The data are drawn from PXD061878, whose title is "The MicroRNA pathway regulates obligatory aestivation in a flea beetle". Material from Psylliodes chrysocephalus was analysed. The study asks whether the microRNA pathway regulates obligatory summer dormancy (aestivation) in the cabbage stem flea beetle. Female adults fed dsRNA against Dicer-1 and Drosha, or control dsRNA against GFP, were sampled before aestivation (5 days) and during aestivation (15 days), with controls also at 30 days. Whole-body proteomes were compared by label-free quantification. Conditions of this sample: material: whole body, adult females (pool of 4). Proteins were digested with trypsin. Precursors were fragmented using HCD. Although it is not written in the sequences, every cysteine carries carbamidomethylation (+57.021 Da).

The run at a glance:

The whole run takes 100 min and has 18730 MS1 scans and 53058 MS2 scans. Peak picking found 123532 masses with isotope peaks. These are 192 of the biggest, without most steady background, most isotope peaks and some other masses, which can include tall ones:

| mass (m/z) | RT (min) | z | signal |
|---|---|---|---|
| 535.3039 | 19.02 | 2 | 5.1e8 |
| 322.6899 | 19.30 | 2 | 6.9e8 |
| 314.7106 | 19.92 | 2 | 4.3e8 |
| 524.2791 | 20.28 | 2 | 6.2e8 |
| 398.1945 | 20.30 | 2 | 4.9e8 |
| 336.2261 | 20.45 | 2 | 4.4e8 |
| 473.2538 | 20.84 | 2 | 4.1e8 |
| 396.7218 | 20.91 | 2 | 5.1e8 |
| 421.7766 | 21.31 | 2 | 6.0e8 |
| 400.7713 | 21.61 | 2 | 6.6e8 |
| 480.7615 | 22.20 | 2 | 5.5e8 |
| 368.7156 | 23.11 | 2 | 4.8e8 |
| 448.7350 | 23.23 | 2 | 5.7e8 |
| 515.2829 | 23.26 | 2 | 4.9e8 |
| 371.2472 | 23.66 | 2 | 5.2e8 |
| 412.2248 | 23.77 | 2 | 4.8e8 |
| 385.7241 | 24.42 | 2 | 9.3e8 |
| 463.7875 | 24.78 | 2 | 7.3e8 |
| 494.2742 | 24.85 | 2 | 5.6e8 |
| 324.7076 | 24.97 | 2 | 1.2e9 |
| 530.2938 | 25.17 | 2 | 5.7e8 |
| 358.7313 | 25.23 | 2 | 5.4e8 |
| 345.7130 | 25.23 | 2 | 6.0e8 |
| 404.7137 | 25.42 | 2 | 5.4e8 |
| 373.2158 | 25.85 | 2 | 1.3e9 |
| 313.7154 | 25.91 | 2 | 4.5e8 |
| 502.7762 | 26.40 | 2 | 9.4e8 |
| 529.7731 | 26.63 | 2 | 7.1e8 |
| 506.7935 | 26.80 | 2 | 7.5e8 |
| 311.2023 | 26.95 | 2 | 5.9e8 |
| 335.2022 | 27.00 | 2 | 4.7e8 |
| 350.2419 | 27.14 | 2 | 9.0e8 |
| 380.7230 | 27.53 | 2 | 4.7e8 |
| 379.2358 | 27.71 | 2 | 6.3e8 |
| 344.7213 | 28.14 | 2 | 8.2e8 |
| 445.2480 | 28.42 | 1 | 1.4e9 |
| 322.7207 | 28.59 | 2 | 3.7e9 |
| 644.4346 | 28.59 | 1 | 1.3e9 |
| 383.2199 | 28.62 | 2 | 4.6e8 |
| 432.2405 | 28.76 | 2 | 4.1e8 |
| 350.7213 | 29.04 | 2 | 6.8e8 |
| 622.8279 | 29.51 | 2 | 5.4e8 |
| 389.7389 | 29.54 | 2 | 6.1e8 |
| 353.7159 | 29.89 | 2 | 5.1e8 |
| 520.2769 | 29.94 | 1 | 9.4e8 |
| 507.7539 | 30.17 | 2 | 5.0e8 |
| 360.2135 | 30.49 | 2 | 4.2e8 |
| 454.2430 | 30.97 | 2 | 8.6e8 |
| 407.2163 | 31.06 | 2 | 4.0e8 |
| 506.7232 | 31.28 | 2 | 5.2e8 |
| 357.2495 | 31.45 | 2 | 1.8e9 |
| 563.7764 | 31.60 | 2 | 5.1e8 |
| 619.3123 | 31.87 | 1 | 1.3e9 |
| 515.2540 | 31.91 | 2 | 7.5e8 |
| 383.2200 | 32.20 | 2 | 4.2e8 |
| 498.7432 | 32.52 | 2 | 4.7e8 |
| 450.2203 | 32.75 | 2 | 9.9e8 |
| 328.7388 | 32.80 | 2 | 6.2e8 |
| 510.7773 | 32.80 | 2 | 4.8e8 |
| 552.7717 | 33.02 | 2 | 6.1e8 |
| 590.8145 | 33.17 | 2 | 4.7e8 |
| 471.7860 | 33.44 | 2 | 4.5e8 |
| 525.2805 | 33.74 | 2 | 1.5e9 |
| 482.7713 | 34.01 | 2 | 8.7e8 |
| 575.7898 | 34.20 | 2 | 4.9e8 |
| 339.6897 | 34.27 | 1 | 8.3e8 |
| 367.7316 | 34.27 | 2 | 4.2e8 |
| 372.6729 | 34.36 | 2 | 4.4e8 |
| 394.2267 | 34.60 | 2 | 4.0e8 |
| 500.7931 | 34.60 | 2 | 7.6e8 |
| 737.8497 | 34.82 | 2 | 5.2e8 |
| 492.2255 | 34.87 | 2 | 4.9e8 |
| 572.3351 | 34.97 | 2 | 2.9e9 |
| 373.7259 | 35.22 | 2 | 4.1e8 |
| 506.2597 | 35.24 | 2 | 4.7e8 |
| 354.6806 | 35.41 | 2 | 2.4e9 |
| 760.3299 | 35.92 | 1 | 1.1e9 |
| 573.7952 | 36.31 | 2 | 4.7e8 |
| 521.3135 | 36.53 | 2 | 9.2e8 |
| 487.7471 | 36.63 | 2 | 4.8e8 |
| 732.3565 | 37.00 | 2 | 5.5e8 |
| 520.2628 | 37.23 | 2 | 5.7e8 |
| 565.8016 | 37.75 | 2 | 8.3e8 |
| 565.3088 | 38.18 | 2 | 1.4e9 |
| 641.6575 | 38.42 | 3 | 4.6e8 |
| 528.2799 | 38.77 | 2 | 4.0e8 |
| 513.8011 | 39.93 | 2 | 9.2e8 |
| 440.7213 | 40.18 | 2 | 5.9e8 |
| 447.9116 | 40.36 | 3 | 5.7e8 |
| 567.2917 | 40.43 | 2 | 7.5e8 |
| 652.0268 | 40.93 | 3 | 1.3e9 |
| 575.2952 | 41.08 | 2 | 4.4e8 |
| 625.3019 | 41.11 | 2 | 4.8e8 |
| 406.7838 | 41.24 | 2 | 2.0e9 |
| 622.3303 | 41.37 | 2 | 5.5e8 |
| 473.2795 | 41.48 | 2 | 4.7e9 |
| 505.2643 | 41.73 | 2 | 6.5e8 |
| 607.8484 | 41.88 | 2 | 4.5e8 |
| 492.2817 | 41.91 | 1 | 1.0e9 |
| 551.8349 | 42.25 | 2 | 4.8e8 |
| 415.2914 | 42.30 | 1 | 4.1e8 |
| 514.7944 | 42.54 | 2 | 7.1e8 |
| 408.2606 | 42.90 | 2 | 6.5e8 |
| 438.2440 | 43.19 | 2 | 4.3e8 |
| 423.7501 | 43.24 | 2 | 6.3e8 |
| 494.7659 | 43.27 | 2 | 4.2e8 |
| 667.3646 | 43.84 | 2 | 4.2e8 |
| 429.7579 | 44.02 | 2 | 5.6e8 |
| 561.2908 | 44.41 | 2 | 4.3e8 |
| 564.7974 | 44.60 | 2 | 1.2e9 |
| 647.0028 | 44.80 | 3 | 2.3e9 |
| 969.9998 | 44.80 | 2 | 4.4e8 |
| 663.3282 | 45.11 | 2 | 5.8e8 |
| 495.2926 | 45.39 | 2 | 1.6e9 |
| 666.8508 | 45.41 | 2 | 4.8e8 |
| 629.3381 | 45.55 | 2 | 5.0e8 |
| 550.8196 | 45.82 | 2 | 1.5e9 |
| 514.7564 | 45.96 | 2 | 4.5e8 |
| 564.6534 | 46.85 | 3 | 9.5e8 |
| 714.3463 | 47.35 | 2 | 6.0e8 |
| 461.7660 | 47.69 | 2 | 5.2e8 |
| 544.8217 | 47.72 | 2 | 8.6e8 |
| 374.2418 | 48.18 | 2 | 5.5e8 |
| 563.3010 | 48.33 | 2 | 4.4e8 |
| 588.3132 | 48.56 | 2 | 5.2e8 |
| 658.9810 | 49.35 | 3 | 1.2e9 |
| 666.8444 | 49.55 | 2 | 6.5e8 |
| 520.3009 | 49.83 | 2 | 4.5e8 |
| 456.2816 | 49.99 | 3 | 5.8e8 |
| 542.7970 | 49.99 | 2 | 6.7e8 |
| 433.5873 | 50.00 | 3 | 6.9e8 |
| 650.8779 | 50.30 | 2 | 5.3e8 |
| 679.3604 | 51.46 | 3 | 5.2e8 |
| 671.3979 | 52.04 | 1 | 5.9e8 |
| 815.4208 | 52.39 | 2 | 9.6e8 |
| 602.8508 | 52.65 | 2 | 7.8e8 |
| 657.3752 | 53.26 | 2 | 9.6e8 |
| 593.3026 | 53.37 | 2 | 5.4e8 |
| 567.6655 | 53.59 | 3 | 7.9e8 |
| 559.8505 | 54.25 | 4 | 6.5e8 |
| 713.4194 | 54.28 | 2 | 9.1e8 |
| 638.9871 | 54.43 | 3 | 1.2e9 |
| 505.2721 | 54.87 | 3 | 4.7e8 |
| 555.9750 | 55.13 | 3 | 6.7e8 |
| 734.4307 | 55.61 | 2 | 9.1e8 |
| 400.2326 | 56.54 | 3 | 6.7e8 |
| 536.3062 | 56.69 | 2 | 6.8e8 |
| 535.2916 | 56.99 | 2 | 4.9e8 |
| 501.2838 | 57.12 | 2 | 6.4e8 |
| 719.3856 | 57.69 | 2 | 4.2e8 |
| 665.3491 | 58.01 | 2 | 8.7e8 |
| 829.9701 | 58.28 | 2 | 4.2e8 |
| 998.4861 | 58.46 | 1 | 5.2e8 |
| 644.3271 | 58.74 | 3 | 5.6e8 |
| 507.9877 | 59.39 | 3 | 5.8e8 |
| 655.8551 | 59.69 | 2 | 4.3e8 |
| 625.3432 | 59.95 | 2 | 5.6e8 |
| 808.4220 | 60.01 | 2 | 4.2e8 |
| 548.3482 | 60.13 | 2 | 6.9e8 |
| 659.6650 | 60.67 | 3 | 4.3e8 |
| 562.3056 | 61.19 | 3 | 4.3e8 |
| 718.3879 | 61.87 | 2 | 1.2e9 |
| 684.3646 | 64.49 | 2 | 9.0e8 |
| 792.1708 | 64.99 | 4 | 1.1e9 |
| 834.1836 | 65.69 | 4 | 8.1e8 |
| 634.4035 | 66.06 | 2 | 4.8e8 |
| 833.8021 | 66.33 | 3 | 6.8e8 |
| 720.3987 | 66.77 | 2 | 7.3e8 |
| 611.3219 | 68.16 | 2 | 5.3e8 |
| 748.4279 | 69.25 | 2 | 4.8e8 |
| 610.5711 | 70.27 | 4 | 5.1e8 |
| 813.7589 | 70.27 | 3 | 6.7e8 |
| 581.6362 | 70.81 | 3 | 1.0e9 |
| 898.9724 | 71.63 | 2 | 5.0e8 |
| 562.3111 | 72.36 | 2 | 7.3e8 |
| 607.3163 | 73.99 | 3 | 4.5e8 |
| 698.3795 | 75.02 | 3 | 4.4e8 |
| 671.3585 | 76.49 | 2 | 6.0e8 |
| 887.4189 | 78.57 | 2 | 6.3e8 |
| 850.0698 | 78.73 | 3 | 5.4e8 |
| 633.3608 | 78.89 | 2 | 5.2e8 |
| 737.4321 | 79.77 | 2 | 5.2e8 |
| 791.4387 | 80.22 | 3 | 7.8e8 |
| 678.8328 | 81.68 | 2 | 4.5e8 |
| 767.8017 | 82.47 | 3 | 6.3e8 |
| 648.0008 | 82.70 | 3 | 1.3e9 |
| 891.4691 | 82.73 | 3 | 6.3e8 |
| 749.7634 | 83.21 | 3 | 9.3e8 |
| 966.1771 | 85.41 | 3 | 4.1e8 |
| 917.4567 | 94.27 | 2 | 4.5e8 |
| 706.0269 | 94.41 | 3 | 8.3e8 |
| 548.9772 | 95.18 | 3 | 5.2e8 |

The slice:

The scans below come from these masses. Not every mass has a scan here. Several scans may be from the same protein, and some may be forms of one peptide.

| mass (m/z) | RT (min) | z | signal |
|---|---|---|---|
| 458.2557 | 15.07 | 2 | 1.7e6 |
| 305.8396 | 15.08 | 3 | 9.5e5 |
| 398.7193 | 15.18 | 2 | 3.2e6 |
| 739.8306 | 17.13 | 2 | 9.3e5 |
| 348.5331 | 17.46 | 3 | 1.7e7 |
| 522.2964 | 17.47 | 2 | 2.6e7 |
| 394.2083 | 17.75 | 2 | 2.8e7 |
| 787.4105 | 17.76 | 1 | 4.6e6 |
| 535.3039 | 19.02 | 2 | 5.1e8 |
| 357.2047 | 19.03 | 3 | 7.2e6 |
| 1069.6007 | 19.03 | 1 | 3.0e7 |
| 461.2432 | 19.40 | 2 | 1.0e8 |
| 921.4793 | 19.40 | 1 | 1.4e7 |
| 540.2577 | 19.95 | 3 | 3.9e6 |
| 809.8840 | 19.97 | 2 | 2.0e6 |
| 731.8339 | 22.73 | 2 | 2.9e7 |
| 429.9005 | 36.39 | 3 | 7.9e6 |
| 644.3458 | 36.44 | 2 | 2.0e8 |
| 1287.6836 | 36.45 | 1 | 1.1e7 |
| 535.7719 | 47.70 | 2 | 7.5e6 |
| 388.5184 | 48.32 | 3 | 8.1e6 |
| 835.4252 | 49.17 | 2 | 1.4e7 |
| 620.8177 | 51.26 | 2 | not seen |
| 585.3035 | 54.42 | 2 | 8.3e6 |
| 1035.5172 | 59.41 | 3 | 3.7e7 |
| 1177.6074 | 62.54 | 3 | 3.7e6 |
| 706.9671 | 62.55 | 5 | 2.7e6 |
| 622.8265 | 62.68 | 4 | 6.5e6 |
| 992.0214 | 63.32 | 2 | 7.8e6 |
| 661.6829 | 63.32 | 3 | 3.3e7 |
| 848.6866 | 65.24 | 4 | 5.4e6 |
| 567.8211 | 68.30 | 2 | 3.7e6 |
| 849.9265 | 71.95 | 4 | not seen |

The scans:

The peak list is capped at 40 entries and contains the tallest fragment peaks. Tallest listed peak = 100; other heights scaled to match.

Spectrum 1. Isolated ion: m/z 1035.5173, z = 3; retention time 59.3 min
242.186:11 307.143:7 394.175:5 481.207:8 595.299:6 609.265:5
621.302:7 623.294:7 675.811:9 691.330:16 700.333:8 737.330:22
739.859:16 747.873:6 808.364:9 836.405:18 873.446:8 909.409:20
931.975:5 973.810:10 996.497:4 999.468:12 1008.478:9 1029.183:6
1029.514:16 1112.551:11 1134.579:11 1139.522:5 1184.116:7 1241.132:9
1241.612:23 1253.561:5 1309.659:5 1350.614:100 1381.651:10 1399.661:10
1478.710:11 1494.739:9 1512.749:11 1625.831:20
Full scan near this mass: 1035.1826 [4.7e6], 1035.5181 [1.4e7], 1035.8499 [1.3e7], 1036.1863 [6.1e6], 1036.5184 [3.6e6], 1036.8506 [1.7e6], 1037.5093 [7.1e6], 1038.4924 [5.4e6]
Call: ALWDHNVYLEGTLLKPNMVTAGAQSSCK at M+1
Confidence: secure
Could also be: -
Protein: Fructose-bisphosphate aldolase (PSYICH_LOCUS3347, A0A9P0G8W3)
Assigned peaks:
m/z 1350.614: y13
m/z 737.330: b6
m/z 909.409: y9
m/z 1625.831: b14
m/z 836.405: b7
m/z 739.859: y14^2
m/z 1029.514: prec-NH3^3
m/z 691.330: b12-H2O^2
m/z 999.468: b8
m/z 1112.551: b9
m/z 1478.710: y14
m/z 1512.749: b13
m/z 1134.579: y21^2
m/z 242.186: internal LK
m/z 1381.651: b12-H2O
m/z 973.810: y26^3
m/z 1399.661: b12
m/z 808.364: y8
m/z 1241.132: y23^2
m/z 675.811: y13^2
m/z 1494.739: b13-H2O
m/z 1008.478: y10
m/z 481.207: y4
m/z 700.333: b12^2
m/z 623.294: b5
m/z 1184.116: b21^2
m/z 307.143: y2
m/z 621.302: b10^2
m/z 747.873: b13-H2O^2
m/z 595.299: a5
m/z 1029.183: prec-H2O^3
m/z 931.975: y18^2
m/z 1309.659: y24^2
m/z 609.265: y5
m/z 1253.561: y12
m/z 394.175: y3
m/z 1139.522: y11
m/z 996.497: y19^2

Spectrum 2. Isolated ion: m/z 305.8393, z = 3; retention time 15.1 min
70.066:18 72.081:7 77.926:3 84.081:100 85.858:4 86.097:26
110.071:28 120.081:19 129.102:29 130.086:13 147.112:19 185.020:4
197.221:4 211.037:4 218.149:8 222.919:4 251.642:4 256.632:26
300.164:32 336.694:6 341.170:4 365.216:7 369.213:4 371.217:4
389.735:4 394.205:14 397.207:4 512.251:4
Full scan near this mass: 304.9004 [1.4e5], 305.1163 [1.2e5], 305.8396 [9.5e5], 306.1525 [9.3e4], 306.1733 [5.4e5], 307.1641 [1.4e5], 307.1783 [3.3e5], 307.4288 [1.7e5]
Call: KDGIHFAK
Confidence: secure
Could also be: -
Protein: Fructose-bisphosphate aldolase (PSYICH_LOCUS3347, A0A9P0G8W3)
Assigned peaks:
m/z 84.081: immonium K-NH3
m/z 300.164: prec-NH3^3
m/z 129.102: y1-H2O
m/z 110.071: immonium H
m/z 86.097: immonium L/I
m/z 147.112: y1
m/z 120.081: immonium F
m/z 394.205: y7^2
m/z 130.086: y1-NH3
m/z 218.149: y2
m/z 365.216: y3
m/z 336.694: y6^2
m/z 341.170: b6-NH3^2
m/z 251.642: y4^2
m/z 397.207: b4-NH3

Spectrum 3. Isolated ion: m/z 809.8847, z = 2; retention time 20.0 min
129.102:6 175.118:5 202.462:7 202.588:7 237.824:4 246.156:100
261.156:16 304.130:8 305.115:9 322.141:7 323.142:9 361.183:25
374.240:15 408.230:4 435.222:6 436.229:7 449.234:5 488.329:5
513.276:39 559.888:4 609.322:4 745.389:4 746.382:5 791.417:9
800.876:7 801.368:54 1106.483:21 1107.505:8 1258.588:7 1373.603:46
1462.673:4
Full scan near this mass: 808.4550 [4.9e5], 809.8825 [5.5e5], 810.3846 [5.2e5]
Call: RLQDIGMQNSDDAR
Confidence: probable
Could also be: -
Protein: Fructose-bisphosphate aldolase (PSYICH_LOCUS3347, A0A9P0G8W3)
Assigned peaks:
m/z 246.156: y2
m/z 801.368: prec-NH3^2
m/z 1373.603: b12
m/z 513.276: b4
m/z 361.183: y3
m/z 1106.483: y10
m/z 800.876: prec-H2O^2
m/z 1258.588: b11
m/z 175.118: y1
m/z 1462.673: y13

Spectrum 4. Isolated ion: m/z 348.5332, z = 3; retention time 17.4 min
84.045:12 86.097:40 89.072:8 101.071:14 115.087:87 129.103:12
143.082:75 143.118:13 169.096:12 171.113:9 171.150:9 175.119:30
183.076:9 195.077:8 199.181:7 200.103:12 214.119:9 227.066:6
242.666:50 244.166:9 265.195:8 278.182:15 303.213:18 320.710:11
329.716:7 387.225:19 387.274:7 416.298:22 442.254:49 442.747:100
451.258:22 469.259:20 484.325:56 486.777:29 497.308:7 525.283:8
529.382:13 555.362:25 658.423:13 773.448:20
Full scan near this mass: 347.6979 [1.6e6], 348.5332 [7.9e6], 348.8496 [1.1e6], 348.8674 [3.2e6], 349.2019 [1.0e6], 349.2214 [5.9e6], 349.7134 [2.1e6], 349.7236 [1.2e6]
Call: AAQDELLKR
Confidence: secure
Could also be: -
Protein: Fructose-bisphosphate aldolase (PSYICH_LOCUS3347, A0A9P0G8W3)
Assigned peaks:
m/z 442.747: y7-NH3^2
m/z 115.087: a2
m/z 143.082: b2
m/z 442.254: y7-H2O^2
m/z 86.097: immonium L/I
m/z 175.119: y1
m/z 486.777: y8^2
m/z 451.258: y7^2
m/z 416.298: y3
m/z 773.448: y6
m/z 387.225: y6^2
m/z 303.213: y2
m/z 101.071: immonium Q
m/z 658.423: y5
m/z 529.382: y4
m/z 200.103: internal AQ
m/z 84.045: immonium E-H2O
m/z 320.710: y5-H2O^2
m/z 265.195: y4^2
m/z 329.716: y5^2
Another precursor seems to contribute: AAAPLVR/2 at m/z 349.22, with b3 214.119, y3 387.274, y4 484.325, y5 555.362

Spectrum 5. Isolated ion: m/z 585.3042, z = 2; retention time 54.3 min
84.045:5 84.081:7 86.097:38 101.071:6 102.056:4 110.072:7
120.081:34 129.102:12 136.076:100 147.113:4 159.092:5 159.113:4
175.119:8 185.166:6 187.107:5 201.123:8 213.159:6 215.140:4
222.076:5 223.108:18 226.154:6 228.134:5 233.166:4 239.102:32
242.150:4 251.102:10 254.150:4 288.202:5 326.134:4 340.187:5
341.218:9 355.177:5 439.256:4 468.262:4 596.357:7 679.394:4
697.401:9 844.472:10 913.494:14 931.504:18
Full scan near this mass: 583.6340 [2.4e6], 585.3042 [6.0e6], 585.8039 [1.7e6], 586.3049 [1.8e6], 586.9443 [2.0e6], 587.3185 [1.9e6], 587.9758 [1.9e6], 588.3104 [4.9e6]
Call: KPWALTFSYG
Confidence: secure
Could also be: -
Protein: Fructose-bisphosphate aldolase (PSYICH_LOCUS3347, A0A9P0G8W3)
Assigned peaks:
m/z 136.076: immonium Y
m/z 86.097: immonium L/I
m/z 120.081: immonium F
m/z 239.102: y2
m/z 223.108: internal SY-CO
m/z 931.504: b8
m/z 913.494: b8-H2O
m/z 844.472: b7
m/z 251.102: internal SY
m/z 697.401: b6
m/z 84.081: immonium K-NH3
m/z 596.357: b5
m/z 226.154: b2
m/z 355.177: internal PWA
m/z 159.092: immonium W
m/z 679.394: b6-H2O
m/z 326.134: y3
m/z 468.262: internal PWAL
m/z 215.140: internal LT

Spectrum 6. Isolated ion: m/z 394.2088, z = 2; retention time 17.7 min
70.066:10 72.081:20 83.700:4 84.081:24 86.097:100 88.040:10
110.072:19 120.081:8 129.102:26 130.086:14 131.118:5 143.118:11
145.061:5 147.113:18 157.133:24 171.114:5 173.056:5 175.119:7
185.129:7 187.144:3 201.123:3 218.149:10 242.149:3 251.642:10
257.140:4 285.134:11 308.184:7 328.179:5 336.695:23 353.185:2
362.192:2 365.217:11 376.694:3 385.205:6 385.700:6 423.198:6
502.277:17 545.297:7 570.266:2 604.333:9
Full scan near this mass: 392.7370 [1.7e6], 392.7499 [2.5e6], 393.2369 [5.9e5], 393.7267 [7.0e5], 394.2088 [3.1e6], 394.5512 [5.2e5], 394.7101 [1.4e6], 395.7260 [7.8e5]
Relative to scan 2, the neutral mass is about 128.09 Da lighter. The peaks in common include scan 2's y1, y2, y3, y4^2 and y6^2.
Call: DGIHFAK
Confidence: secure
Could also be: -
Protein: Fructose-bisphosphate aldolase (PSYICH_LOCUS3347, A0A9P0G8W3)
Assigned peaks:
m/z 86.097: immonium L/I
m/z 129.102: y1-H2O
m/z 84.081: immonium K-NH3
m/z 336.695: y6^2
m/z 110.072: immonium H
m/z 147.113: y1
m/z 502.277: y4
m/z 130.086: y1-NH3
m/z 365.217: y3
m/z 143.118: internal GI-CO
m/z 285.134: internal HF
m/z 251.642: y4^2
m/z 218.149: y2
m/z 88.040: a1
m/z 120.081: immonium F
m/z 308.184: y5^2
m/z 385.205: prec-H2O^2
m/z 423.198: b4
m/z 328.179: y6-NH3^2
m/z 145.061: a2
m/z 173.056: b2
m/z 171.114: internal GI
m/z 257.140: internal HF-CO
m/z 201.123: y2-NH3
m/z 570.266: b5

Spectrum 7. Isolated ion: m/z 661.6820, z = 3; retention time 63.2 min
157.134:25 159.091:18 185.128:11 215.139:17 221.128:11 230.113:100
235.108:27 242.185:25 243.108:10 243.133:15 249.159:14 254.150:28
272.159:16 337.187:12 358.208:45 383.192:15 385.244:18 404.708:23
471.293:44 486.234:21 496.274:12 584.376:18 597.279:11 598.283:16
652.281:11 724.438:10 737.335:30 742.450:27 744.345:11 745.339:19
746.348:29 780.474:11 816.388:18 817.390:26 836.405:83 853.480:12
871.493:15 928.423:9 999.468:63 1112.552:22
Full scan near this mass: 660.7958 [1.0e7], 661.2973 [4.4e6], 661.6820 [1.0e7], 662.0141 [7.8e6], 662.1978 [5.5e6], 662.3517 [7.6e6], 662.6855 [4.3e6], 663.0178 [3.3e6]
Call: ALWDHNVYLEGTLLKPN
Confidence: secure
Could also be: -
Protein: Fructose-bisphosphate aldolase (PSYICH_LOCUS3347, A0A9P0G8W3)
Assigned peaks:
m/z 230.113: y2
m/z 836.405: b7
m/z 999.468: b8
m/z 358.208: y3
m/z 471.293: y4
m/z 737.335: b6
m/z 254.150: internal GTL-H2O
m/z 742.450: y7
m/z 242.185: internal LK
m/z 157.134: a2
m/z 1112.552: b9
m/z 486.234: b4
m/z 584.376: y5
m/z 385.244: internal GTLL
m/z 159.091: immonium W
m/z 215.139: internal TL
m/z 272.159: internal GTL
m/z 871.493: y8
m/z 243.133: internal LE
m/z 853.480: y8-H2O
m/z 185.128: b2
m/z 724.438: y7-H2O

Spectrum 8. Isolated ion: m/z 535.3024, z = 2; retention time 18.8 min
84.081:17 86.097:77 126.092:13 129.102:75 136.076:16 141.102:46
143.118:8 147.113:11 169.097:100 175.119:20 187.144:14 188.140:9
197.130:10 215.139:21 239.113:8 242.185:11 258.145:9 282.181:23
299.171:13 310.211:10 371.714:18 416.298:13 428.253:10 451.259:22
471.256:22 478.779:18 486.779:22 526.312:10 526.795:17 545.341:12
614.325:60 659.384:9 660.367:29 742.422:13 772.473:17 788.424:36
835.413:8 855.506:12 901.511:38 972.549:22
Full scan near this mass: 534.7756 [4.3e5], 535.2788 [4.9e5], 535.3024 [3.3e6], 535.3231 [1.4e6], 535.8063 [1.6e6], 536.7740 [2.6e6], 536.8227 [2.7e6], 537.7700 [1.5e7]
Call: PALQDELRK
Confidence: secure
Could also be: -
Protein: Fructose-bisphosphate aldolase (PSYICH_LOCUS3347, A0A9P0G8W3)
Assigned peaks:
m/z 169.097: b2
m/z 86.097: immonium L/I
m/z 129.102: y1-H2O
m/z 141.102: a2
m/z 901.511: y7
m/z 788.424: y6
m/z 660.367: y5
m/z 282.181: b3
m/z 486.779: y8^2
m/z 451.259: y7^2
m/z 972.549: y8
m/z 526.795: prec-NH3^2
m/z 84.081: immonium K-NH3
m/z 416.298: y3
m/z 545.341: y4
m/z 147.113: y1

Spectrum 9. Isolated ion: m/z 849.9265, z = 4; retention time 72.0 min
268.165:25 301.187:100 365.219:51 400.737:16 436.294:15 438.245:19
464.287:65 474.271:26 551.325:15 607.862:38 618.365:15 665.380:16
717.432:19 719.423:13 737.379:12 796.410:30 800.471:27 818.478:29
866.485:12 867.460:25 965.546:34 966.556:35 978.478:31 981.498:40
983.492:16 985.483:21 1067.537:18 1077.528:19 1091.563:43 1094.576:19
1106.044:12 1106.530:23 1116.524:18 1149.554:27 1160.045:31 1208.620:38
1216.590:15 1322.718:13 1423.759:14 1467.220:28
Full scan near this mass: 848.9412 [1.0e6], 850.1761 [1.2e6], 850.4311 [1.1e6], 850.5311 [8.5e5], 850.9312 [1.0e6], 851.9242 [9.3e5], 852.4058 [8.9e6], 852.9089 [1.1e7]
Call: VPPAVPGVTFLSGGQSEEEATINLNAMNLHPGK with a sodium ion in place of a proton (+21.982 Da); the site is not settled
Confidence: probable
Could also be: -
Protein: Fructose-bisphosphate aldolase (PSYICH_LOCUS3347, A0A9P0G8W3)
Assigned peaks:
m/z 301.187: y3
m/z 464.287: b5
m/z 365.219: b4
m/z 981.498: y9
m/z 1208.620: y11
m/z 966.556: b10 iso1
m/z 965.546: b10
m/z 1160.045: y22^2
m/z 978.478: y28^3
m/z 796.410: y7
m/z 818.478: b9
m/z 1467.220: y28^2
m/z 800.471: b9-H2O
m/z 268.165: internal PAV
m/z 867.460: y8
m/z 717.432: b8
m/z 1094.576: y10
m/z 438.245: y4
m/z 1067.537: y31^3
m/z 1116.524: y21^2
m/z 665.380: y6
m/z 618.365: b7
m/z 1216.590: y23^2
m/z 436.294: a5
m/z 551.325: y5

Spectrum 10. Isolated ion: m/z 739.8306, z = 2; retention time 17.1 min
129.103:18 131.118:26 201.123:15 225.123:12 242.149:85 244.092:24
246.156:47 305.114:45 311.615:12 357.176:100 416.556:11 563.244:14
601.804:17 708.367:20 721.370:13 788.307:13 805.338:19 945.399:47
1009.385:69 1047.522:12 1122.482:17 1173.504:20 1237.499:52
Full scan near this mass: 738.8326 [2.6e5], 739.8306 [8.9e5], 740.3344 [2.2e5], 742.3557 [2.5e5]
Call: LQDIGM(ox)QNSDDAR
Confidence: secure
Could also be: -
Protein: Fructose-bisphosphate aldolase (PSYICH_LOCUS3347, A0A9P0G8W3)
Assigned peaks:
m/z 357.176: b3
m/z 242.149: b2
m/z 1009.385: y9
m/z 1237.499: y11
m/z 945.399: y9-CH4SO
m/z 246.156: y2
m/z 244.092: internal QD
m/z 1173.504: y11-CH4SO
m/z 805.338: y7
m/z 1122.482: y10
m/z 563.244: y5
m/z 788.307: y7-NH3
m/z 225.123: b2-NH3

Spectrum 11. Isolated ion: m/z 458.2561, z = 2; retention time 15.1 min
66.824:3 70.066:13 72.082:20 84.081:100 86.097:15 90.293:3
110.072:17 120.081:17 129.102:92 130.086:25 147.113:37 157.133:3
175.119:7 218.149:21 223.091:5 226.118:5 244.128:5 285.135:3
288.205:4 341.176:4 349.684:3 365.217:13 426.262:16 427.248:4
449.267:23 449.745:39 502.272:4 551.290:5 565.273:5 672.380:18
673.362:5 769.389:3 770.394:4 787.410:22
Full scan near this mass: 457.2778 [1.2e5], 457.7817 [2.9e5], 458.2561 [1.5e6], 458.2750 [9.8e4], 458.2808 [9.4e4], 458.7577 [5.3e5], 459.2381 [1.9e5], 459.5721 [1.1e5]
Same neutral mass as scan 2, in a different charge state and at about the same time. Shared peaks include scan 2's y1, y2 and y3.
Call: KDGIHFAK
Confidence: secure
Could also be: -
Protein: Fructose-bisphosphate aldolase (PSYICH_LOCUS3347, A0A9P0G8W3)
Assigned peaks:
m/z 84.081: immonium K-NH3
m/z 129.102: y1-H2O
m/z 449.745: prec-NH3^2
m/z 147.113: y1
m/z 130.086: y1-NH3
m/z 787.410: y7
m/z 218.149: y2
m/z 672.380: y6
m/z 110.072: immonium H
m/z 120.081: immonium F
m/z 86.097: immonium L/I
m/z 365.217: y3
m/z 244.128: b2
m/z 551.290: b5
m/z 226.118: b2-H2O
m/z 502.272: y4
m/z 341.176: b6-NH3^2
m/z 349.684: b6^2
m/z 285.135: internal HF
m/z 769.389: b7

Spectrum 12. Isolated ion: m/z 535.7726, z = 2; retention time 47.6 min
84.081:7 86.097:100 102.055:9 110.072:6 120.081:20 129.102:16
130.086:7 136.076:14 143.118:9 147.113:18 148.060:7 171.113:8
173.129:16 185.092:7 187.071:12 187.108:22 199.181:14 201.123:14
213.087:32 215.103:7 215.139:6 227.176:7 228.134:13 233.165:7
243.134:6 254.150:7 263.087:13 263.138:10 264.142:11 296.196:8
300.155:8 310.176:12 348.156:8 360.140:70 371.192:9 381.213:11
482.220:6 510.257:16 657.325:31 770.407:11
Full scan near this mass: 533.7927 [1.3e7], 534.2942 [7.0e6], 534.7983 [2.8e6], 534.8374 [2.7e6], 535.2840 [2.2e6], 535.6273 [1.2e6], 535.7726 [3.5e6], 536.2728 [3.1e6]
Call: VQGLEAIPDE
Confidence: probable
Could also be: -
Protein: NADH dehydrogenase [ubiquinone] 1 alpha subcomplex subunit 1 (PSYICH_LOCUS3487, A0A9P0CPN4)
Assigned peaks:
m/z 86.097: immonium L/I
m/z 360.140: y3
m/z 510.257: b5-NH3
m/z 228.134: b2
m/z 263.087: y2
m/z 381.213: b4-NH3
m/z 102.055: immonium E
m/z 371.192: internal GLEA
m/z 300.155: internal GLE
m/z 148.060: y1

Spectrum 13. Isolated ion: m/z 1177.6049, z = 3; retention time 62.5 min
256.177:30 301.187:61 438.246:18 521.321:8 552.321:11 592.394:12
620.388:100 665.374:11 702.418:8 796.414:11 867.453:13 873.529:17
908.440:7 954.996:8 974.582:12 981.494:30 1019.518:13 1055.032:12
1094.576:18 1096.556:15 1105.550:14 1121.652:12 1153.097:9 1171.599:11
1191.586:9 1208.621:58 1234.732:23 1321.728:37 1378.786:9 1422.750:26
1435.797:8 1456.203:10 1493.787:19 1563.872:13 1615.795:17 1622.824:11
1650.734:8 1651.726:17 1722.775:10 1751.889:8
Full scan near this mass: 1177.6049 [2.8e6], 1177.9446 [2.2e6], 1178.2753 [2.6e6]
Compared with scan 9, the neutral mass is about 134.12 Da heavier. Shared peaks include that scan's y3, y4, y6, y7, y8, y9, y10 and y11.
Call: RVPPAVPGVTFLSGGQSEEEATINLNAMNLHPGK
Confidence: secure
Could also be: -
Protein: Fructose-bisphosphate aldolase (PSYICH_LOCUS3347, A0A9P0G8W3)
Assigned peaks:
m/z 620.388: b6
m/z 301.187: y3
m/z 1208.621: y11
m/z 981.494: y9
m/z 256.177: b2
m/z 1422.750: y13
m/z 1234.732: b12
m/z 1493.787: y14
m/z 1094.576: y10
m/z 438.246: y4
m/z 873.529: b9
m/z 1096.556: b22-H2O^2
m/z 1105.550: b22^2
m/z 867.453: y8
m/z 1563.872: b16
m/z 1019.518: b20^2
m/z 1055.032: b21^2
m/z 1121.652: b11
m/z 974.582: b10
m/z 592.394: a6
m/z 665.374: y6
m/z 1622.824: y15
m/z 1171.599: prec-H2O^3
m/z 796.414: y7
m/z 552.321: b11-H2O^2
m/z 1456.203: y28^2
m/z 1153.097: b23-H2O^2
m/z 1378.786: b14
m/z 1191.586: y11-NH3
m/z 521.321: b5
m/z 1751.889: y16
m/z 1435.797: b15
m/z 954.996: b19^2

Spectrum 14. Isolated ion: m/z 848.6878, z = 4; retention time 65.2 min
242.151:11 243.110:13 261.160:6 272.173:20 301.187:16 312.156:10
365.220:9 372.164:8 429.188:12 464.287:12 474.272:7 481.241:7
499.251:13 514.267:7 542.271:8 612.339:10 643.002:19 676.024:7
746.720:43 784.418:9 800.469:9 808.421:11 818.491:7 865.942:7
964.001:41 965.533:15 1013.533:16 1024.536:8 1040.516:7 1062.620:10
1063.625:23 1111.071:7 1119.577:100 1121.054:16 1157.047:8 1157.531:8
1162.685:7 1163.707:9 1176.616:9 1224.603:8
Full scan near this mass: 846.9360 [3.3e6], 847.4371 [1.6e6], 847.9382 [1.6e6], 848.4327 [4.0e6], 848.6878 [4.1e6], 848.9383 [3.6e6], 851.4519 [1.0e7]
Call: VPPAVPGVTFLSGGQSEEEATINLNAM(ox)NLHPGK at M+1
Confidence: probable
Could also be: -
Protein: Fructose-bisphosphate aldolase (PSYICH_LOCUS3347, A0A9P0G8W3)
Assigned peaks:
m/z 301.187: y3
m/z 965.533: b10
m/z 499.251: y9^2
m/z 464.287: b5
m/z 365.220: b4
m/z 800.469: b9-H2O
m/z 1224.603: y11
m/z 1157.047: y22^2
m/z 818.491: b9

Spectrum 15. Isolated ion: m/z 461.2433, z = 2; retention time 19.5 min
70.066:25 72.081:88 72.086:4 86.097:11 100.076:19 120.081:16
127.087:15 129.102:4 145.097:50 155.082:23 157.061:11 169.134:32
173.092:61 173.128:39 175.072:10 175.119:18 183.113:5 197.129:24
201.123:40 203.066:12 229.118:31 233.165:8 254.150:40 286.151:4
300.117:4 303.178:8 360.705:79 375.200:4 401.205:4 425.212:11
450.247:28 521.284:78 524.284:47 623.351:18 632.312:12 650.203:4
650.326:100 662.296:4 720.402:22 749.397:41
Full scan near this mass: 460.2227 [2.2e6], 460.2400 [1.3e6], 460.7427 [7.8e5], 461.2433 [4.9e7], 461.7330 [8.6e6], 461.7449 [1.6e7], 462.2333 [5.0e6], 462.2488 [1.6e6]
Call: ATVEAFQR
Confidence: secure
Could also be: -
Protein: Fructose-bisphosphate aldolase (PSYICH_LOCUS3347, A0A9P0G8W3)
Assigned peaks:
m/z 650.326: y5
m/z 72.081: immonium V
m/z 521.284: y4
m/z 173.092: b2
m/z 145.097: a2
m/z 749.397: y6
m/z 201.123: internal TV
m/z 254.150: b3-H2O
m/z 173.128: internal TV-CO
m/z 229.118: internal VE
m/z 450.247: y3
m/z 155.082: b2-H2O
m/z 175.119: y1
m/z 120.081: immonium F
m/z 632.312: y5-H2O
m/z 303.178: y2
m/z 183.113: internal TV-H2O
m/z 401.205: b4
m/z 286.151: y2-NH3
m/z 375.200: y6^2
Another precursor seems to contribute: SDPVVSYR/2 at m/z 461.73, with b2 203.066, b3 300.117, y3 425.212, y4 524.284, y5 623.351, y6 720.402

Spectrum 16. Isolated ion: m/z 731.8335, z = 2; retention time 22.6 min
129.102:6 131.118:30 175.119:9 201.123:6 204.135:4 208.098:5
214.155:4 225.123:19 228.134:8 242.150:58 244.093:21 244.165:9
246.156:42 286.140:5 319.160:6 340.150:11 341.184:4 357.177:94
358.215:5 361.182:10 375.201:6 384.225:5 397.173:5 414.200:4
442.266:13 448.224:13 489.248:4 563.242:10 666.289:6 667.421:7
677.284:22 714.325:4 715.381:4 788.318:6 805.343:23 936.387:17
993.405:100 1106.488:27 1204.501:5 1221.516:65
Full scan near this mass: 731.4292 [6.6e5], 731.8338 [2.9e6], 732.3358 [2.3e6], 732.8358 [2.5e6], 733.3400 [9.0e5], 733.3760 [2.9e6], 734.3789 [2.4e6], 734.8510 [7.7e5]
Against scan 10, this peptide measures about 15.99 Da lighter. Shared peaks include scan 10's b2, b3, y2, y5 and y7. Shifted by that mass: that scan's y9 to 993.405, y10 to 1106.488, y11 to 1221.516.
Call: LQDIGMQNSDDAR
Confidence: secure
Could also be: -
Protein: Fructose-bisphosphate aldolase (PSYICH_LOCUS3347, A0A9P0G8W3)
Assigned peaks:
m/z 993.405: y9
m/z 357.177: b3
m/z 1221.516: y11
m/z 242.150: b2
m/z 246.156: y2
m/z 1106.488: y10
m/z 805.343: y7
m/z 677.284: y6
m/z 244.093: internal QD
m/z 225.123: b2-NH3
m/z 936.387: y8
m/z 340.150: b3-NH3
m/z 361.182: y3
m/z 563.242: y5
m/z 175.119: y1
m/z 788.318: y7-NH3
m/z 666.289: y12-H2O^2
m/z 286.140: internal DIG
m/z 414.200: internal QDIG
m/z 214.155: a2

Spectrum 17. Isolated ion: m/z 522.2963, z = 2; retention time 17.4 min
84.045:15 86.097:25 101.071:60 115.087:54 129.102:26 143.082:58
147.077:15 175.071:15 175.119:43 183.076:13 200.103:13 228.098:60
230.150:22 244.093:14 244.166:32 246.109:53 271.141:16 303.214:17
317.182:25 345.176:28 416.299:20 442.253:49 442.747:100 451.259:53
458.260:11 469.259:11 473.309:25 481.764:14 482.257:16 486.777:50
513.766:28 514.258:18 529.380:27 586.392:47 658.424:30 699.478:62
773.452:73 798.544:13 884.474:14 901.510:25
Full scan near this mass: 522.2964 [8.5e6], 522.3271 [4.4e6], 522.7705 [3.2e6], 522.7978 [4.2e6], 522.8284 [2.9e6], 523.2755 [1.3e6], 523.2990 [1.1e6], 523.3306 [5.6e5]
The same neutral mass as scan 4, in a different charge state and at about the same time. The peaks in common include scan 4's y1, y2, y3, y4, y5, y6, y7^2 and y8^2.
Call: AAQDELLKR
Confidence: secure
Could also be: -
Protein: Fructose-bisphosphate aldolase (PSYICH_LOCUS3347, A0A9P0G8W3)
Assigned peaks:
m/z 442.747: y7-NH3^2
m/z 773.452: y6
m/z 101.071: immonium Q
m/z 143.082: b2
m/z 115.087: a2
m/z 451.259: y7^2
m/z 486.777: y8^2
m/z 442.253: y7-H2O^2
m/z 175.119: y1
m/z 658.424: y5
m/z 529.380: y4
m/z 901.510: y7
m/z 86.097: immonium L/I
m/z 416.299: y3
m/z 303.214: y2
m/z 271.141: b3
m/z 84.045: immonium E-H2O
m/z 244.093: internal QD
m/z 200.103: internal AQ
Another precursor seems to contribute: SSAVLITKPK/2 at m/z 522.33, with b2 175.071, y2 244.166, b3 246.109, b4 345.176, b5 458.260, y4 473.309, y5 586.392, y6 699.478, y7 798.544

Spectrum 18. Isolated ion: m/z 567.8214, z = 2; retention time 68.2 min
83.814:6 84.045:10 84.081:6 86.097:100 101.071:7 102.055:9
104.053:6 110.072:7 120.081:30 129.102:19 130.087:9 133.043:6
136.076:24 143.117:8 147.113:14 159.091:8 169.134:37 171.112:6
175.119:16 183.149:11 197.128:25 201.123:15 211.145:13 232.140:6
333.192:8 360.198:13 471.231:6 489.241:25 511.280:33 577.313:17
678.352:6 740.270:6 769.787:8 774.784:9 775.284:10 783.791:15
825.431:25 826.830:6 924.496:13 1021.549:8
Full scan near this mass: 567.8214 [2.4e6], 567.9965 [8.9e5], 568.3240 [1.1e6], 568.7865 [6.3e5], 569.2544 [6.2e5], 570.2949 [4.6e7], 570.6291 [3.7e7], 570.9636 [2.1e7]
Call: IPVFTPFWK
Confidence: secure
Could also be: -
Protein: Apoptotic protease-activating factor 1 (PSYICH_LOCUS10021, A0A9P0CZT4)
Assigned peaks:
m/z 86.097: immonium L/I
m/z 169.134: internal PV-CO
m/z 511.280: y8^2
m/z 120.081: immonium F
m/z 825.431: y6
m/z 197.128: internal PV
m/z 129.102: y1-H2O
m/z 577.313: y4
m/z 147.113: y1
m/z 211.145: b2
m/z 924.496: y7
m/z 183.149: a2
m/z 130.087: y1-NH3
m/z 333.192: y2
m/z 159.091: immonium W
m/z 1021.549: y8
m/z 84.081: immonium K-NH3

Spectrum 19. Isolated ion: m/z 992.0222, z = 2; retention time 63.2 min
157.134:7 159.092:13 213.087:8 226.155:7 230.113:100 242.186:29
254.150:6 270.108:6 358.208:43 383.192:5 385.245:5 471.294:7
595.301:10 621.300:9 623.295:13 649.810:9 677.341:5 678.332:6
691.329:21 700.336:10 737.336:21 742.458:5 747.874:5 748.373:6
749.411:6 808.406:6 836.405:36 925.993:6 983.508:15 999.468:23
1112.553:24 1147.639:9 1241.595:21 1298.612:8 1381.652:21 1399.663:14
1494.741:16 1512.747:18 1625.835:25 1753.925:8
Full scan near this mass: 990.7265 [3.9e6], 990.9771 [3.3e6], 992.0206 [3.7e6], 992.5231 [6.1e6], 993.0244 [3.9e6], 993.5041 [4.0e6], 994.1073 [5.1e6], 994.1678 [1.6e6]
Same neutral mass as scan 7, in a different charge state and at about the same time. The peaks in common include scan 7's b6, b7, b8, b9, y2, y3 and y4.
Call: ALWDHNVYLEGTLLKPN
Confidence: secure
Could also be: -
Protein: Fructose-bisphosphate aldolase (PSYICH_LOCUS3347, A0A9P0G8W3)
Assigned peaks:
m/z 230.113: y2
m/z 358.208: y3
m/z 836.405: b7
m/z 242.186: internal LK
m/z 1625.835: b14
m/z 1112.553: b9
m/z 999.468: b8
m/z 737.336: b6
m/z 1241.595: b10
m/z 691.329: b12-H2O^2
m/z 1381.652: b12-H2O
m/z 1512.747: b13
m/z 1494.741: b13-H2O
m/z 983.508: prec-NH3^2
m/z 1399.663: b12
m/z 159.092: immonium W
m/z 623.295: b5
m/z 595.301: a5
m/z 700.336: b12^2
m/z 1147.639: y10
m/z 649.810: b11^2
m/z 621.300: b10^2
m/z 1298.612: b11
m/z 213.087: y2-NH3
m/z 1753.925: b15
m/z 471.294: y4
m/z 157.134: a2
m/z 226.155: internal KP
m/z 749.411: y13^2
m/z 748.373: b13-H2O^2 iso1
m/z 808.406: a7
m/z 925.993: b16^2
m/z 747.874: b13-H2O^2
m/z 385.245: internal GTLL

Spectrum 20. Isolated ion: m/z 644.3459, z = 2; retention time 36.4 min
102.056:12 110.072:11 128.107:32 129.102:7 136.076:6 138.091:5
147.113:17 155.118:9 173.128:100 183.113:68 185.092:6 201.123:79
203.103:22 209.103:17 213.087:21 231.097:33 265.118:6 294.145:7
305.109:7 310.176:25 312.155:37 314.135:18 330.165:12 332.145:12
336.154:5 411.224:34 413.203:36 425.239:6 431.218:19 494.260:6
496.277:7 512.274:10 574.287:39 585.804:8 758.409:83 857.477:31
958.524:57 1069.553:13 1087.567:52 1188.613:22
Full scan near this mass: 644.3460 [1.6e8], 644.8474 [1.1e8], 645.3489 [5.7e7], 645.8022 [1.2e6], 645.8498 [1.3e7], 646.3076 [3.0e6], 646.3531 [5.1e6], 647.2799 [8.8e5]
Call: VTETVLAYTYK
Confidence: secure
Could also be: -
Protein: Fructose-bisphosphate aldolase (PSYICH_LOCUS3347, A0A9P0G8W3)
Assigned peaks:
m/z 173.128: a2
m/z 758.409: y6
m/z 201.123: b2
m/z 183.113: b2-H2O
m/z 958.524: y8
m/z 1087.567: y9
m/z 574.287: y4
m/z 312.155: b3-H2O
m/z 413.203: b4-H2O
m/z 411.224: y3
m/z 231.097: internal TE
m/z 857.477: y7
m/z 310.176: y2
m/z 1188.613: y10
m/z 203.103: internal TE-CO
m/z 213.087: internal TE-H2O
m/z 431.218: b4
m/z 314.135: internal TET-H2O
m/z 147.113: y1
m/z 1069.553: y9-H2O
m/z 102.056: immonium E
m/z 332.145: internal TET
m/z 330.165: b3
m/z 512.274: b5-H2O
m/z 585.804: y10-H2O^2
m/z 129.102: y1-H2O
m/z 136.076: immonium Y
m/z 265.118: internal YT
m/z 336.154: internal AYT

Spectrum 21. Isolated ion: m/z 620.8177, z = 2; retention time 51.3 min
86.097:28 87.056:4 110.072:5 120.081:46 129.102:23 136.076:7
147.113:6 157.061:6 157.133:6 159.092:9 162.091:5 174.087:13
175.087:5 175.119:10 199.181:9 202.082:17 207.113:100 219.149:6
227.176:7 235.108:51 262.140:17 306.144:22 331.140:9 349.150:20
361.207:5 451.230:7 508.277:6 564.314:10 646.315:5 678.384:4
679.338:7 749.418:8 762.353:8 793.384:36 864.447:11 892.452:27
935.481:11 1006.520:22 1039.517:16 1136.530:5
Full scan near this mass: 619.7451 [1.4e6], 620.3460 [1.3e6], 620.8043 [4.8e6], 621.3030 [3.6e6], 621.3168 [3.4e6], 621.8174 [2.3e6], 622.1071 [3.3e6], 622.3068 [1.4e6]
Call: SFAADAGLFVKD
Confidence: probable
Could also be: -
Protein: Fructose-bisphosphate aldolase (PSYICH_LOCUS3347, A0A9P0G8W3)
Assigned peaks:
m/z 207.113: a2
m/z 235.108: b2
m/z 120.081: immonium F
m/z 86.097: immonium L/I
m/z 1006.520: y10
m/z 306.144: b3
m/z 262.140: y2
m/z 864.447: y8
m/z 935.481: y9
m/z 749.418: y7
m/z 508.277: y4
m/z 361.207: y3
m/z 678.384: y6

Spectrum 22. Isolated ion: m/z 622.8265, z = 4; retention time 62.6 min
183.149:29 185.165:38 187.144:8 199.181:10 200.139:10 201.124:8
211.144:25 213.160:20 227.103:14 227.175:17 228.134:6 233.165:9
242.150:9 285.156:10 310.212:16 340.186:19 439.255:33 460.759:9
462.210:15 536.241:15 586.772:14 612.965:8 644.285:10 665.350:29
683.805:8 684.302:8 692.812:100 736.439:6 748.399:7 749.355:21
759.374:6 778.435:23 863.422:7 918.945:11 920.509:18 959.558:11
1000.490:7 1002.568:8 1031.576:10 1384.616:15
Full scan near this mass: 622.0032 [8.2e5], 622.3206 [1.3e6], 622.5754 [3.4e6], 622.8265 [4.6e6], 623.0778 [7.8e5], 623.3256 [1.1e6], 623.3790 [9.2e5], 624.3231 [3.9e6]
Call: IVPIVEPEILPDGDHDLVTCQK at M+1
Confidence: secure
Could also be: -
Protein: Fructose-bisphosphate aldolase (PSYICH_LOCUS3347, A0A9P0G8W3)
Assigned peaks:
m/z 692.812: y12^2
m/z 185.165: a2
m/z 439.255: internal PIVE
m/z 183.149: internal PI-CO
m/z 665.350: internal PIVEPE
m/z 211.144: internal PI
m/z 749.355: y13^2
m/z 213.160: b2
m/z 340.186: internal PEI
m/z 227.175: internal IL
m/z 310.212: b3
m/z 462.210: y12^3
m/z 1384.616: y12
m/z 227.103: internal EP
m/z 586.772: y10^2
m/z 918.945: y16^2
m/z 199.181: internal IL-CO
m/z 644.285: y11^2
m/z 612.965: y16^3
m/z 684.302: y12-NH3^2
m/z 683.805: y12-H2O^2
m/z 201.124: internal VT
m/z 1000.490: y8
m/z 863.422: y7
m/z 748.399: y6

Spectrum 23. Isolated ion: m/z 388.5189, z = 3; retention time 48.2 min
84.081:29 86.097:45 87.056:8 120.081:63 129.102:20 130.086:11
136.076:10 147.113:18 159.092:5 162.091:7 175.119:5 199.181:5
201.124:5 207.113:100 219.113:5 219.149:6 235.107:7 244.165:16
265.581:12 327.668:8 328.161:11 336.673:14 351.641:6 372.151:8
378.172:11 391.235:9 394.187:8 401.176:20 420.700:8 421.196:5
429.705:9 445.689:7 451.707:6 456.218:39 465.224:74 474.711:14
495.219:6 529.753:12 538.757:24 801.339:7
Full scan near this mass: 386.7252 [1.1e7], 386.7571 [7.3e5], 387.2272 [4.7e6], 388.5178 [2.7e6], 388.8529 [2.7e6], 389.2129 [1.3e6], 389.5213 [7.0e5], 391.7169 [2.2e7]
Call: SFAADAGLFVK with a calcium ion in place of two protons (+37.947 Da); the site is not settled
Confidence: probable
Could also be: -
Protein: Fructose-bisphosphate aldolase (PSYICH_LOCUS3347, A0A9P0G8W3)
Assigned peaks:
m/z 207.113: a2
m/z 465.224: y9^2
m/z 120.081: immonium F
m/z 86.097: immonium L/I
m/z 456.218: y9-H2O^2
m/z 84.081: immonium K-NH3
m/z 538.757: y10^2
m/z 129.102: y1-H2O
m/z 147.113: y1
m/z 529.753: y10-H2O^2
m/z 130.086: y1-NH3
m/z 429.705: y8^2
m/z 394.187: y7^2
m/z 420.700: y8-H2O^2
m/z 235.107: b2
m/z 219.113: internal FA
m/z 421.196: y8-NH3^2

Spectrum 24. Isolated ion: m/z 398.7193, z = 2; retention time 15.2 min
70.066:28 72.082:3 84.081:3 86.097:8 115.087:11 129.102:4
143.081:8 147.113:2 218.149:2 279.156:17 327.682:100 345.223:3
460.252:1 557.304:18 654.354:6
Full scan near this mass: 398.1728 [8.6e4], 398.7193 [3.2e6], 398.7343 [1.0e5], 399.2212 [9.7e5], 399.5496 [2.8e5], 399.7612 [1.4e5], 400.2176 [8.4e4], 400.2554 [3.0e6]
Call: AAPPDVAR
Confidence: secure
Could also be: -
Protein: Fructose-bisphosphate aldolase (PSYICH_LOCUS3347, A0A9P0G8W3)
Assigned peaks:
m/z 327.682: y6^2
m/z 70.066: immonium P
m/z 557.304: y5
m/z 279.156: y5^2
m/z 115.087: a2
m/z 143.081: b2
m/z 654.354: y6
m/z 345.223: y3
m/z 72.082: immonium V
m/z 460.252: y4

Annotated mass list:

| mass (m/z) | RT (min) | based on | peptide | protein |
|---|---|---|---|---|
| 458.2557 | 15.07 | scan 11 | KDGIHFAK | Fructose-bisphosphate aldolase (A0A9P0G8W3) |
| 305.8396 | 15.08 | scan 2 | KDGIHFAK | Fructose-bisphosphate aldolase (A0A9P0G8W3) |
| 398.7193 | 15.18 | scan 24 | AAPPDVAR | Fructose-bisphosphate aldolase (A0A9P0G8W3) |
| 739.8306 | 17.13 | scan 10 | LQDIGM(ox)QNSDDAR | Fructose-bisphosphate aldolase (A0A9P0G8W3) |
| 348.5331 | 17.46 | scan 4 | AAQDELLKR | Fructose-bisphosphate aldolase (A0A9P0G8W3) |
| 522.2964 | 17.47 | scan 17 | AAQDELLKR | Fructose-bisphosphate aldolase (A0A9P0G8W3) |
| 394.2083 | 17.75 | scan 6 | DGIHFAK | Fructose-bisphosphate aldolase (A0A9P0G8W3) |
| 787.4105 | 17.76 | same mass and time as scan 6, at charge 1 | DGIHFAK | Fructose-bisphosphate aldolase (A0A9P0G8W3) |
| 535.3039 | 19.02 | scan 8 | PALQDELRK | Fructose-bisphosphate aldolase (A0A9P0G8W3) |
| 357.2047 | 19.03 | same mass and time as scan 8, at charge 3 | PALQDELRK | Fructose-bisphosphate aldolase (A0A9P0G8W3) |
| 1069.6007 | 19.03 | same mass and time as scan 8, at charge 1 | PALQDELRK | Fructose-bisphosphate aldolase (A0A9P0G8W3) |
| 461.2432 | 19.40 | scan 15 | ATVEAFQR | Fructose-bisphosphate aldolase (A0A9P0G8W3) |
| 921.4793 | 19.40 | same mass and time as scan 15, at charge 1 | ATVEAFQR | Fructose-bisphosphate aldolase (A0A9P0G8W3) |
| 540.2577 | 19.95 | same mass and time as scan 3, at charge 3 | RLQDIGMQNSDDAR | Fructose-bisphosphate aldolase (A0A9P0G8W3) |
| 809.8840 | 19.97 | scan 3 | RLQDIGMQNSDDAR | Fructose-bisphosphate aldolase (A0A9P0G8W3) |
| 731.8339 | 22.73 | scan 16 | LQDIGMQNSDDAR | Fructose-bisphosphate aldolase (A0A9P0G8W3) |
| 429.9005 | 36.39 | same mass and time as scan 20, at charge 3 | VTETVLAYTYK | Fructose-bisphosphate aldolase (A0A9P0G8W3) |
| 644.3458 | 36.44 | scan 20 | VTETVLAYTYK | Fructose-bisphosphate aldolase (A0A9P0G8W3) |
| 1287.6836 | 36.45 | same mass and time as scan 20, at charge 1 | VTETVLAYTYK | Fructose-bisphosphate aldolase (A0A9P0G8W3) |
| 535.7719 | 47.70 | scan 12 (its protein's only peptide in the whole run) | VQGLEAIPDE | NADH dehydrogenase [ubiquinone] 1 alpha subcomplex subunit 1 (A0A9P0CPN4) (rests on one peptide) |
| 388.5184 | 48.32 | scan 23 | SFAADAGLFVK, carrying a calcium ion in place of two protons (+37.947 Da) at an undetermined site | Fructose-bisphosphate aldolase (A0A9P0G8W3) |
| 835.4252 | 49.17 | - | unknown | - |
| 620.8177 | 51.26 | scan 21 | SFAADAGLFVKD | Fructose-bisphosphate aldolase (A0A9P0G8W3) |
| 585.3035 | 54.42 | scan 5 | KPWALTFSYG | Fructose-bisphosphate aldolase (A0A9P0G8W3) |
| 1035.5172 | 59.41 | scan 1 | ALWDHNVYLEGTLLKPNMVTAGAQSSCK at M+1 | Fructose-bisphosphate aldolase (A0A9P0G8W3) |
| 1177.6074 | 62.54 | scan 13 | RVPPAVPGVTFLSGGQSEEEATINLNAMNLHPGK | Fructose-bisphosphate aldolase (A0A9P0G8W3) |
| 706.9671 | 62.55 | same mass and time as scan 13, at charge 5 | RVPPAVPGVTFLSGGQSEEEATINLNAMNLHPGK | Fructose-bisphosphate aldolase (A0A9P0G8W3) |
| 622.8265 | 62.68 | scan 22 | IVPIVEPEILPDGDHDLVTCQK at M+1 | Fructose-bisphosphate aldolase (A0A9P0G8W3) |
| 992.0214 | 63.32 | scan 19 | ALWDHNVYLEGTLLKPN | Fructose-bisphosphate aldolase (A0A9P0G8W3) |
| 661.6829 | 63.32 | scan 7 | ALWDHNVYLEGTLLKPN | Fructose-bisphosphate aldolase (A0A9P0G8W3) |
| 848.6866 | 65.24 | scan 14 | VPPAVPGVTFLSGGQSEEEATINLNAM(ox)NLHPGK at M+1 | Fructose-bisphosphate aldolase (A0A9P0G8W3) |
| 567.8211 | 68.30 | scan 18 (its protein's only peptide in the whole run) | IPVFTPFWK | Apoptotic protease-activating factor 1 (A0A9P0CZT4) (rests on one peptide) |
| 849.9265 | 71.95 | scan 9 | VPPAVPGVTFLSGGQSEEEATINLNAMNLHPGK plus a sodium ion in place of a proton (+21.982 Da), site not determined | Fructose-bisphosphate aldolase (A0A9P0G8W3) |

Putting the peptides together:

- Scans 1, 2, 3, 4, 5, 6, 7, 8, 9, 10, 11, 13, 14, 15, 16, 17, 19, 20, 21, 22, 23 and 24: 17 peptides of Fructose-bisphosphate aldolase (PSYICH_LOCUS3347, A0A9P0G8W3). These scans cover residues 10-18, 43-56, 140-147, 183-303, 323-331 and 350-361 of its 364 residues.